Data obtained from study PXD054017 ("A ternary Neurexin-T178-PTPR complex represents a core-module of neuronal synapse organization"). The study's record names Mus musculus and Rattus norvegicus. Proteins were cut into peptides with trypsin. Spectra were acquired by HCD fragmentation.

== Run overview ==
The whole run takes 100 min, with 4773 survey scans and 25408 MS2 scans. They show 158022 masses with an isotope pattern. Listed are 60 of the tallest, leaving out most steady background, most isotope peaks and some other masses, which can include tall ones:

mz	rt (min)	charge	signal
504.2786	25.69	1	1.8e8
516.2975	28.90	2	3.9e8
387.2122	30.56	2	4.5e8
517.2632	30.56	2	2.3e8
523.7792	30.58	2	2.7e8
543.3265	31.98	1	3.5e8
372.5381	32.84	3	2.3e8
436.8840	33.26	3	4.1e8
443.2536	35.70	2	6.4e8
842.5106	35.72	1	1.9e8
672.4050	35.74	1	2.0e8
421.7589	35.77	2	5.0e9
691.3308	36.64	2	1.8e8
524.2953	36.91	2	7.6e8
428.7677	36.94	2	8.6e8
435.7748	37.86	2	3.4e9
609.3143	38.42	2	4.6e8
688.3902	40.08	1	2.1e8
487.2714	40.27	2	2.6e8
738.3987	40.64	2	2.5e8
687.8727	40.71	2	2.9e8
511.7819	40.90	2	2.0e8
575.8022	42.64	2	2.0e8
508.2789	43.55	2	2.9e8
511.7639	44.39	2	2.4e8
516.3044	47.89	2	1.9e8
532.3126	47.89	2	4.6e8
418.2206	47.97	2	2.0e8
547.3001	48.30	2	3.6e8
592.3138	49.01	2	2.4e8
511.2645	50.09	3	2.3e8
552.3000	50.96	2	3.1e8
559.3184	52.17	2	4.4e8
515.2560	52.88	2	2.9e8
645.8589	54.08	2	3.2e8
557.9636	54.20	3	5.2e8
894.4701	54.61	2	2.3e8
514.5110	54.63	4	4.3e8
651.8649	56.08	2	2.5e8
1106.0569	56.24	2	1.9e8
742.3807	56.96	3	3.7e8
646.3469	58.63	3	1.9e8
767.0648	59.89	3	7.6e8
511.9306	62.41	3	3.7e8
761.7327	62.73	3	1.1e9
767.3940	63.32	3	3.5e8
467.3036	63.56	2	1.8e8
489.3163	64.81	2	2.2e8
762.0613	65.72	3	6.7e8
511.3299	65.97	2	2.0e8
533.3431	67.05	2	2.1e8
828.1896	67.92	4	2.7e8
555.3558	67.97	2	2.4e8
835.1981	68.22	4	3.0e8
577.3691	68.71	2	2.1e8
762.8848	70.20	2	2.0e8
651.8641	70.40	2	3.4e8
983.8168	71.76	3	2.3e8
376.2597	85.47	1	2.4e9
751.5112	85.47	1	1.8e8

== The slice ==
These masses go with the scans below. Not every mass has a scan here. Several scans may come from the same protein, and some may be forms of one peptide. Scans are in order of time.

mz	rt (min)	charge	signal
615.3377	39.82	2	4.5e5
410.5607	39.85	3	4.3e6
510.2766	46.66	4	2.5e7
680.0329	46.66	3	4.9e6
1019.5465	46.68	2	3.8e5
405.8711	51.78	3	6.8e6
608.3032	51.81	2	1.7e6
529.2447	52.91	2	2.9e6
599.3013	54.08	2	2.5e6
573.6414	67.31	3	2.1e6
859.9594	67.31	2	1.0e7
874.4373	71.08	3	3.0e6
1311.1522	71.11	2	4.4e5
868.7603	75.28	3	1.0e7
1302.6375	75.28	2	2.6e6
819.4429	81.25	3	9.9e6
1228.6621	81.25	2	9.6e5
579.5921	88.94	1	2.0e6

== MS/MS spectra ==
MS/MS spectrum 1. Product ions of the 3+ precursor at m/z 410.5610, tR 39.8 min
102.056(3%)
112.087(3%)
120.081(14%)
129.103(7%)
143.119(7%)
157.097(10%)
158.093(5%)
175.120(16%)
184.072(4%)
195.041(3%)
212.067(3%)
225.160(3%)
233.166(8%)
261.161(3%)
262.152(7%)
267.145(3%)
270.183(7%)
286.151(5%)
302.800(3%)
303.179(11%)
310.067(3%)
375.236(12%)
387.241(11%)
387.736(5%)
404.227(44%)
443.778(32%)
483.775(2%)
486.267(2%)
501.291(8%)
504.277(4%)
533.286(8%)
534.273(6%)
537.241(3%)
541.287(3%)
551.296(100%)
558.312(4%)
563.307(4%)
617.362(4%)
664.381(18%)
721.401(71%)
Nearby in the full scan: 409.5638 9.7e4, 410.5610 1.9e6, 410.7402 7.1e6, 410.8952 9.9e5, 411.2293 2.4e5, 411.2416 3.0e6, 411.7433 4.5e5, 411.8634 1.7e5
Putative peptide: NNDIRLELSR
Confidence in the match: 99%
Close rivals: none close
Protein: Neurexin-3 (Nrxn3, Q6P9K9, Mus musculus)
Explained peaks: imm(E) 102.06, imm(R-NH3) 112.09, y1-NH3 158.09, y1 175.12, b2-NH3 212.07, y2 262.15, y3 375.24, y6^2 387.24, y7^2 443.78, y4-H2O 486.27, y8^2 501.29, y4 504.28, y9^2 558.31, y5 617.36

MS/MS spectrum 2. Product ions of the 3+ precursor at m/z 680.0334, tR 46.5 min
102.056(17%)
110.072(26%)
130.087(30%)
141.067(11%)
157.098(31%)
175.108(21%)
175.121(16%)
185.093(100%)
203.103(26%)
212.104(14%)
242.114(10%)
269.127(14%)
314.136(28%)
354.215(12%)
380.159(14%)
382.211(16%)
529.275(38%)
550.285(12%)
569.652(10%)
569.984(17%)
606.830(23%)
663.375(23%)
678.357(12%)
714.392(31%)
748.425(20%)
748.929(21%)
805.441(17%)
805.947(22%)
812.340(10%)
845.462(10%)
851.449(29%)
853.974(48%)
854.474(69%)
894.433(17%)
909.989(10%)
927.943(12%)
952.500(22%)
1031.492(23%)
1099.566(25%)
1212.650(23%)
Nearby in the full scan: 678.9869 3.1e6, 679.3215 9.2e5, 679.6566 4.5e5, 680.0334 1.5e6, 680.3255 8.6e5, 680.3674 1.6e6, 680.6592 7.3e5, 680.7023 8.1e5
Putative peptide: TTEPNGLILFTHGKPQER
Confidence in the match: 99%
Close rivals: none close
Protein: Neurexin-3 (Nrxn3, Q6P9K9, Mus musculus)
Explained peaks: imm(E) 102.06, imm(H) 110.07, a2 175.11, y1 175.12, b2-H2O 185.09, b2 203.10, int. PN 212.10, int. PNG 269.13, b3-H2O 314.14, int. KPQ 354.22, int. PNGL 382.21, y4 529.28, y9^2 550.29, y15^3 569.65, y15^3 isotope 569.98, y10^2 606.83, y11^2 663.38, y6 714.39, y13^2 748.43, y13^2 isotope 748.93, y14^2 805.44, y14^2 isotope 805.95, y15-NH3^2 845.46, y7 851.45, y15^2 853.97, y15^2 isotope 854.47, y16-NH3^2 909.99, y8 952.50, y9 1099.57, y10 1212.65

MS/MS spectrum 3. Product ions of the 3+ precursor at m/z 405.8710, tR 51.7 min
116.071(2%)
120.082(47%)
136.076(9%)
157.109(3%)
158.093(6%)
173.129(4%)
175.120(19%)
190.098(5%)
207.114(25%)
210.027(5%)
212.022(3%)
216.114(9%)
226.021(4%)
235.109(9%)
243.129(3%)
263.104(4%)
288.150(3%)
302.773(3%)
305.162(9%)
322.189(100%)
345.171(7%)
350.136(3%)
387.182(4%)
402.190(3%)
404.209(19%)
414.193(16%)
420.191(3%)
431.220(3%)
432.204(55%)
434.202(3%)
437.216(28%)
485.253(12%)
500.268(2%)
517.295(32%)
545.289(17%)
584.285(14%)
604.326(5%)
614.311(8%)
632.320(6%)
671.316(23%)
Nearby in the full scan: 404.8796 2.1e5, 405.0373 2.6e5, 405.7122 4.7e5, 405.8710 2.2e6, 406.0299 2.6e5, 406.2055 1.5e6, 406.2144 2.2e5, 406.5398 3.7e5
Putative peptide: RMGSISFDFR
Confidence in the match: 99%
Close rivals: none close
Protein: Neurexin-3 (Nrxn3, Q6P9K9, Mus musculus)
Explained peaks: imm(F) 120.08, y1-H2O 157.11, y1-NH3 158.09, y1 175.12, int. SF-CO 207.11, int. SF 235.11, int. FD 263.10, b2 288.15, y2-NH3 305.16, y2 322.19, b3 345.17, int. SFD 350.14, a4 404.21, b4-H2O 414.19, y3-NH3 420.19, b4 432.20, y3 437.22, a5 517.30, b5 545.29, y4 584.29, a6 604.33, b6-H2O 614.31, b6 632.32, y5 671.32

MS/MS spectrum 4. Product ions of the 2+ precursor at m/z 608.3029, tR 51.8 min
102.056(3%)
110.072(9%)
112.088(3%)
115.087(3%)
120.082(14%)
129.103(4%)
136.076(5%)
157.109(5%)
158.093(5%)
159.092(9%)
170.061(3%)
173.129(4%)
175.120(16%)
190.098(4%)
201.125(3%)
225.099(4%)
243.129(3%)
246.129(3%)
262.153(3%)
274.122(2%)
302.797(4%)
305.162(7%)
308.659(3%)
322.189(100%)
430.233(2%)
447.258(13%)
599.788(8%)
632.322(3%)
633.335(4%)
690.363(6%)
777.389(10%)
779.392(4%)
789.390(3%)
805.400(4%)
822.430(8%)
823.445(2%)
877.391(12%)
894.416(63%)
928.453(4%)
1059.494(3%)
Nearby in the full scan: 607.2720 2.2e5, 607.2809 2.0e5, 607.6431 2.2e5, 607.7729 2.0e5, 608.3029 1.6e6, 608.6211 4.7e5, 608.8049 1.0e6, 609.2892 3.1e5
Same neutral mass as scan 3, in a different charge state and at about the same time. The peaks in common include scan 3's b6, y1 and y2.
Putative peptide: RMGSISFDFR
Confidence in the match: 99%
Close rivals: none close
Protein: Neurexin-3 (Nrxn3, Q6P9K9, Mus musculus)
Explained peaks: imm(R-NH3) 112.09, imm(F) 120.08, y1-H2O 157.11, y1-NH3 158.09, int. SI-CO 173.13, y1 175.12, int. SI 201.13, y2-NH3 305.16, y2 322.19, precursor-NH3^2 599.79, b6 632.32, b7 779.39, b8-NH3 877.39, b8 894.42, y8 928.45, y9 1059.49

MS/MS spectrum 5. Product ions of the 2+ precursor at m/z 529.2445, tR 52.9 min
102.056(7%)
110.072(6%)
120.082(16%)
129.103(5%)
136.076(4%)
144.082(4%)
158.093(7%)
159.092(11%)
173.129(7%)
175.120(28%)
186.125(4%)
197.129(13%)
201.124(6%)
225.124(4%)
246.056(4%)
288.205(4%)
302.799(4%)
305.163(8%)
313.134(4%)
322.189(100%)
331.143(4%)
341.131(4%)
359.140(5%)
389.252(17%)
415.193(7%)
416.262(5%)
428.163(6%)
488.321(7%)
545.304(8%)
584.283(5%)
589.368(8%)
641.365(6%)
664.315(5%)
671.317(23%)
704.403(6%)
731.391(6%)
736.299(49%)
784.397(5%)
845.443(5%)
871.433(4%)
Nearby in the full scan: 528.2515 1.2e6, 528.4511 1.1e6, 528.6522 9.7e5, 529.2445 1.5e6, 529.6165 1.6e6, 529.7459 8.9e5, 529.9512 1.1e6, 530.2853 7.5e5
Compared with scan 3, this peptide measures about 158.12 Da lighter. The peaks in common include that scan's y1, y2, y4 and y5.
Putative peptide: M(ox)GS(-h2o)ISFDFR
Confidence in the match: 60%
Close rivals: none close
Protein: Neurexin-3 (Nrxn3, Q6P9K9, Mus musculus), if the peptide is right
Explained peaks: imm(F) 120.08, y1-NH3 158.09, int. IS-CO 173.13, y1 175.12, int. IS 201.12, y2-NH3 305.16, y2 322.19, y4 584.28, y5 671.32, b7 736.30, y6 784.40

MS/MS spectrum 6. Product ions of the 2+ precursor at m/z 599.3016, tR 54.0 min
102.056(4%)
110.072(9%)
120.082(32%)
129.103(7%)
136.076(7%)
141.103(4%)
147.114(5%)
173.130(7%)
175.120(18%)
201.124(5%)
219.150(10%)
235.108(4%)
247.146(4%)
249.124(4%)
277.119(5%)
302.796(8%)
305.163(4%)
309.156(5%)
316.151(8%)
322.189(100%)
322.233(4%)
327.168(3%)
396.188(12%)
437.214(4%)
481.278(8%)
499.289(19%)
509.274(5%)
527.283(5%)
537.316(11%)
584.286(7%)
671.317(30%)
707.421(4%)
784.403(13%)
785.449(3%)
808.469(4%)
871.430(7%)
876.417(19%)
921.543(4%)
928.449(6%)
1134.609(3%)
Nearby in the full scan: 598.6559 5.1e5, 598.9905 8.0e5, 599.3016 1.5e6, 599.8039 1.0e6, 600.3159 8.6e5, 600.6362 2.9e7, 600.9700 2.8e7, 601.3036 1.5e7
Putative peptide: none found

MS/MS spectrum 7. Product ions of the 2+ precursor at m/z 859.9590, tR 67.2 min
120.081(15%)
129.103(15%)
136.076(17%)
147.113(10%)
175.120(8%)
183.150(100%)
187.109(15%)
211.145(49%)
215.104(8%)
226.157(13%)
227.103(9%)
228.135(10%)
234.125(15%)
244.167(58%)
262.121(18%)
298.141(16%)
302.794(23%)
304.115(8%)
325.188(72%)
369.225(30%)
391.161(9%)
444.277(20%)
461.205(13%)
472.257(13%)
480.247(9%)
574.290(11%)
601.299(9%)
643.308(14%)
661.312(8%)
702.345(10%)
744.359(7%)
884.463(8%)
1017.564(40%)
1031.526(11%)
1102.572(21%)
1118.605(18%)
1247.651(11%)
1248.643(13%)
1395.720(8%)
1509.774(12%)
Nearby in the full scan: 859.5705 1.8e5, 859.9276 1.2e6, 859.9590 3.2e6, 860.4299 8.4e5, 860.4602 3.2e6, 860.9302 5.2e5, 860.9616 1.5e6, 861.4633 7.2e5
Putative peptide: PINFETPEAYISLPK
Confidence in the match: 99%
Close rivals: none close
Protein: Neurexin-3 (Nrxn3, Q6P9K9, Mus musculus)
Explained peaks: imm(F) 120.08, y1-H2O 129.10, imm(Y) 136.08, y1 147.11, a2 183.15, b2 211.15, y2-H2O 226.16, int. PE 227.10, int. IN 228.14, int. NF-CO 234.13, y2 244.17, int. NF 262.12, int. PEA 298.14, b3 325.19, int. NFE 391.16, y4 444.28, int. PEAY 461.21, b4 472.26, int. PEAYI 574.29, b5 601.30, b6 702.35, y9 1017.56, y10 1118.61, y11 1247.65

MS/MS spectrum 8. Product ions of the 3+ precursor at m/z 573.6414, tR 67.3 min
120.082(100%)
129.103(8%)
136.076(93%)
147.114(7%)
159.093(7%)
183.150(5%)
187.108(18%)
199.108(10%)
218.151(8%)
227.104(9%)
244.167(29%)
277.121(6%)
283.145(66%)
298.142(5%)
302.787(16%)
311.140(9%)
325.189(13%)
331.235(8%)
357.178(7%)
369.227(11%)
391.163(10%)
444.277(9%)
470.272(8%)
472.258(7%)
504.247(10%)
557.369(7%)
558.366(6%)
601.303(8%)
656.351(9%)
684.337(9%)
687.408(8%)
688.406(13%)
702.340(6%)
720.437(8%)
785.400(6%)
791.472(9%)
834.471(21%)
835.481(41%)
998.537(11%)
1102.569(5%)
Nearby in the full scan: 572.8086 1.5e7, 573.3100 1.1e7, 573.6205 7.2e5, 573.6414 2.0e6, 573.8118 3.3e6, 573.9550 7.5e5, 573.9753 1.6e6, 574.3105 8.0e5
Same neutral mass as scan 7, in a different charge state and at about the same time. The peaks in common include scan 7's b3, b4, b5, y1 and y2.
Putative peptide: PINFETPEAYISLPK
Confidence in the match: 99%
Close rivals: none close
Protein: Neurexin-3 (Nrxn3, Q6P9K9, Mus musculus)
Explained peaks: imm(F) 120.08, y1-H2O 129.10, imm(Y) 136.08, y1 147.11, a2 183.15, int. TP 199.11, int. PE 227.10, y2 244.17, int. FE 277.12, int. PEA 298.14, b3 325.19, int. NFE 391.16, b4 472.26, int. INFE 504.25, y5 557.37, b5 601.30, b6-H2O 684.34, y6 720.44, y7 791.47

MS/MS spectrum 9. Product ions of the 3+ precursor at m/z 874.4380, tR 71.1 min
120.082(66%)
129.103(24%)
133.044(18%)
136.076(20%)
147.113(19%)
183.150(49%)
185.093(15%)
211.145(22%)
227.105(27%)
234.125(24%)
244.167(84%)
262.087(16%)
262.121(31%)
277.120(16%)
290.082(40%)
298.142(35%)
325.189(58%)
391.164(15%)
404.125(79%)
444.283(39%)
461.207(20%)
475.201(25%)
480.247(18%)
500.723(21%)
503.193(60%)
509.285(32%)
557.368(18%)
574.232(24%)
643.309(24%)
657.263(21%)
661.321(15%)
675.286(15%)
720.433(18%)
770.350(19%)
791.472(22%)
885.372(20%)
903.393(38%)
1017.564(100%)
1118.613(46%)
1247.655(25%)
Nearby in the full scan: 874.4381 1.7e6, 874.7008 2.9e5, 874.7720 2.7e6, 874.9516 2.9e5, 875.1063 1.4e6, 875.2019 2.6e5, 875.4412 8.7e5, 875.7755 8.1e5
Relative to scan 7, the neutral mass is about 902.39 Da heavier. Shared peaks include that scan's y1, y2, y4, y9, y10 and y11.
Putative peptide: C(cam)ENVATLDPINFETPEAYISLPK
Confidence in the match: 99%
Close rivals: none close
Protein: Neurexin-3 (Nrxn3, Q6P9K9, Mus musculus)
Explained peaks: imm(F) 120.08, y1-H2O 129.10, a1 133.04, imm(Y) 136.08, y1 147.11, int. PI-CO 183.15, int. PI 211.15, int. PE 227.11, int. NF-CO 234.13, y2 244.17, a2 262.09, int. NF 262.12, int. FE 277.12, b2 290.08, int. PEA 298.14, int. PIN 325.19, int. NFE 391.16, b3 404.13, y4 444.28, int. PEAY 461.21, a4 475.20, b4 503.19, y9^2 509.29, y5 557.37, b5 574.23, b6-H2O 657.26, int. PEAYIS 661.32, b6 675.29, y6 720.43, b7-H2O 770.35, y7 791.47, b8-H2O 885.37, b8 903.39, y9 1017.56, y10 1118.61, y11 1247.66

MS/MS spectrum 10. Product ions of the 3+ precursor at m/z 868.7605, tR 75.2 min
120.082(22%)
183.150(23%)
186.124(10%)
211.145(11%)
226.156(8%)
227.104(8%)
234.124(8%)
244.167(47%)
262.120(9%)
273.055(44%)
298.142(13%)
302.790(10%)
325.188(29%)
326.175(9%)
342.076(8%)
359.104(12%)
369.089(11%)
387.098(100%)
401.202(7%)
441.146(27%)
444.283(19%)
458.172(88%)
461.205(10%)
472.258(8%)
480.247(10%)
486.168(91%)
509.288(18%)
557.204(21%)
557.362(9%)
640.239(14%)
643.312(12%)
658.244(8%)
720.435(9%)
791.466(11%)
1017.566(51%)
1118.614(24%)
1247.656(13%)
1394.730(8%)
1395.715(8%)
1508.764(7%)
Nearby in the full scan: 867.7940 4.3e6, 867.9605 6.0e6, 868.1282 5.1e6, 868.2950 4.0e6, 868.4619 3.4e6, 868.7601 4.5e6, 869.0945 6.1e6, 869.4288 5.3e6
Relative to scan 9, this peptide measures about 17.03 Da lighter. The peaks in common include that scan's y4, y5, y6, y7, y9, y9^2, y10 and y11. Shifted by that mass: that scan's b2 to 273.06, b3 to 387.10, b4 to 486.17, b5 to 557.20.
Putative peptide: C(pyrocam)ENVATLDPINFETPEAYISLPK
Confidence in the match: 75%
Close rivals: none close
Protein: Neurexin-3 (Nrxn3, Q6P9K9, Mus musculus), if the peptide is right
Explained peaks: imm(F) 120.08, int. PI-CO 183.15, int. PI 211.15, y2-H2O 226.16, int. PE 227.10, int. NF-CO 234.12, y2 244.17, int. NF 262.12, b2 273.06, int. PEA 298.14, int. PIN 325.19, int. LDP 326.18, a3 359.10, b3-H2O 369.09, b3 387.10, int. ATLD 401.20, y4 444.28, a4 458.17, int. PEAY 461.21, int. PINF 472.26, b4 486.17, y9^2 509.29, b5 557.20, y5 557.36, b6-H2O 640.24, y6 720.44, y7 791.47, y9 1017.57, y10 1118.61, y11 1247.66, y12 1394.73, y13 1508.76

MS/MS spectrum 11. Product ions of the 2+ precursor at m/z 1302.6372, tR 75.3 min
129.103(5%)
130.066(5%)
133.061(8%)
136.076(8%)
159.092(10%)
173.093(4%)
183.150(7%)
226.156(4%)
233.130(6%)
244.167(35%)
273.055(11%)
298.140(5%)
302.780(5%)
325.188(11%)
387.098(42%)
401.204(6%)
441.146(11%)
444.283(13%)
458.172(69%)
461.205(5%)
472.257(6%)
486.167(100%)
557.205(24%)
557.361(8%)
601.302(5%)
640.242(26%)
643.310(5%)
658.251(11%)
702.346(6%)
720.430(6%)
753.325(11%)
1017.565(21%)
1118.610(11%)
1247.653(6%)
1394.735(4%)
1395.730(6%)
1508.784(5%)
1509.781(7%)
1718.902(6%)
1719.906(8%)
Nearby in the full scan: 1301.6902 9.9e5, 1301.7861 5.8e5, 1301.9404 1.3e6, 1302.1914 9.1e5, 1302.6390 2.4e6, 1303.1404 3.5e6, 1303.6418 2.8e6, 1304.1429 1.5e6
Relative to scan 9, this peptide measures about 17.03 Da lighter. The peaks in common include that scan's y2, y4, y6, y9, y10 and y11. Shifted by that mass: that scan's b2 to 273.06, b3 to 387.10, b4 to 486.17, b5 to 557.21, b6 to 658.25.
Putative peptide: C(pyrocam)ENVATLDPINFETPEAYISLPK
Confidence in the match: 75%
Close rivals: none close
Protein: Neurexin-3 (Nrxn3, Q6P9K9, Mus musculus), if the peptide is right
Explained peaks: y1-H2O 129.10, imm(Y) 136.08, int. AT 173.09, y2-H2O 226.16, y2 244.17, b2 273.06, int. PEA 298.14, int. PIN 325.19, b3 387.10, int. ATLD 401.20, y4 444.28, a4 458.17, int. PEAY 461.21, int. PINF 472.26, b4 486.17, b5 557.21, int. PINFE 601.30, b6-H2O 640.24, b6 658.25, int. PINFET 702.35, y6 720.43, b7-H2O 753.33, y9 1017.57, y10 1118.61, y11 1247.65, y12 1394.74, y12 isotope 1395.73, y15 1718.90, y15 isotope 1719.91

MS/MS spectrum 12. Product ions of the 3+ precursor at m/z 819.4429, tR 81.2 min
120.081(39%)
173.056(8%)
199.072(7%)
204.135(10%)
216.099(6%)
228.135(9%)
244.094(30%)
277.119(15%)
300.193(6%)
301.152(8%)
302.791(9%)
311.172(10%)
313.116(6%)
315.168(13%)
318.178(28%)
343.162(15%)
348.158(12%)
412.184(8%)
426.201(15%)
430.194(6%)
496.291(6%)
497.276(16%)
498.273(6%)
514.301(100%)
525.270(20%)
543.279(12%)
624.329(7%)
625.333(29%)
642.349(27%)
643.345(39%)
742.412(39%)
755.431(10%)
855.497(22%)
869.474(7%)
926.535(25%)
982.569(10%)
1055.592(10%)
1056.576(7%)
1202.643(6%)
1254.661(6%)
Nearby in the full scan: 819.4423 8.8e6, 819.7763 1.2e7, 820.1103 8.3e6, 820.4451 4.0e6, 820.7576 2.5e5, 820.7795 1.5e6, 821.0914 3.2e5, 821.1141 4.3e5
Putative peptide: DGAVSLVINLGSGAFEAIVEPVNGK
Confidence in the match: 99%
Close rivals: none close
Protein: Neurexin-3 (Nrxn3, Q6P9K9, Mus musculus)
Explained peaks: imm(F) 120.08, b2 173.06, y2 204.14, a3 216.10, int. IN 228.14, b3 244.09, int. FE 277.12, int. VSL 300.19, y3-NH3 301.15, int. PVN 311.17, a4 315.17, y3 318.18, b4 343.16, int. AFE 348.16, b5-H2O 412.18, b5 430.19, y5-NH3 497.28, y5 514.30, b6-H2O 525.27, b6 543.28, y6-H2O 625.33, b7 642.35, y6 643.35, y7 742.41, b8 755.43, y8 855.50, b9 869.47, y9 926.54, b10 982.57, y11 1202.64, b14 1254.66

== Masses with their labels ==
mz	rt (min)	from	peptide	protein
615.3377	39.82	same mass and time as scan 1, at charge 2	NNDIRLELSR	Nrxn3
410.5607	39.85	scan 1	NNDIRLELSR	Nrxn3
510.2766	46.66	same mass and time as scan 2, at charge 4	TTEPNGLILFTHGKPQER	Nrxn3
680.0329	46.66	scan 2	TTEPNGLILFTHGKPQER	Nrxn3
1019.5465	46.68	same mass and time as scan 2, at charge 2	TTEPNGLILFTHGKPQER	Nrxn3
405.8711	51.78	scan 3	RMGSISFDFR	Nrxn3
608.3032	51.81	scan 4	RMGSISFDFR	Nrxn3
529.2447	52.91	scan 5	M(ox)GS(-h2o)ISFDFR (uncertain)	Nrxn3, if the peptide is right
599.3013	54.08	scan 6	unassigned	-
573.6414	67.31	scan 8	PINFETPEAYISLPK	Nrxn3
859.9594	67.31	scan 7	PINFETPEAYISLPK	Nrxn3
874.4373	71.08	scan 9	C(cam)ENVATLDPINFETPEAYISLPK	Nrxn3
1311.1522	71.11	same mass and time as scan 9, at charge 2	C(cam)ENVATLDPINFETPEAYISLPK	Nrxn3
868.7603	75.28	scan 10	C(pyrocam)ENVATLDPINFETPEAYISLPK (uncertain)	Nrxn3, if the peptide is right
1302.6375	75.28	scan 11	C(pyrocam)ENVATLDPINFETPEAYISLPK (uncertain)	Nrxn3, if the peptide is right
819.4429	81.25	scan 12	DGAVSLVINLGSGAFEAIVEPVNGK	Nrxn3
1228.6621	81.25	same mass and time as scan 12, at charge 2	DGAVSLVINLGSGAFEAIVEPVNGK	Nrxn3
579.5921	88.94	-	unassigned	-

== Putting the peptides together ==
- Scans 1, 2, 3, 4, 7, 8, 9 and 12: 6 peptides of Neurexin-3 (Nrxn3, Q6P9K9, Mus musculus). These scans cover residues 312-336, 412-421, 440-462 and 467-494 of its 1571 residues. Scans 5, 10 and 11 may belong here too.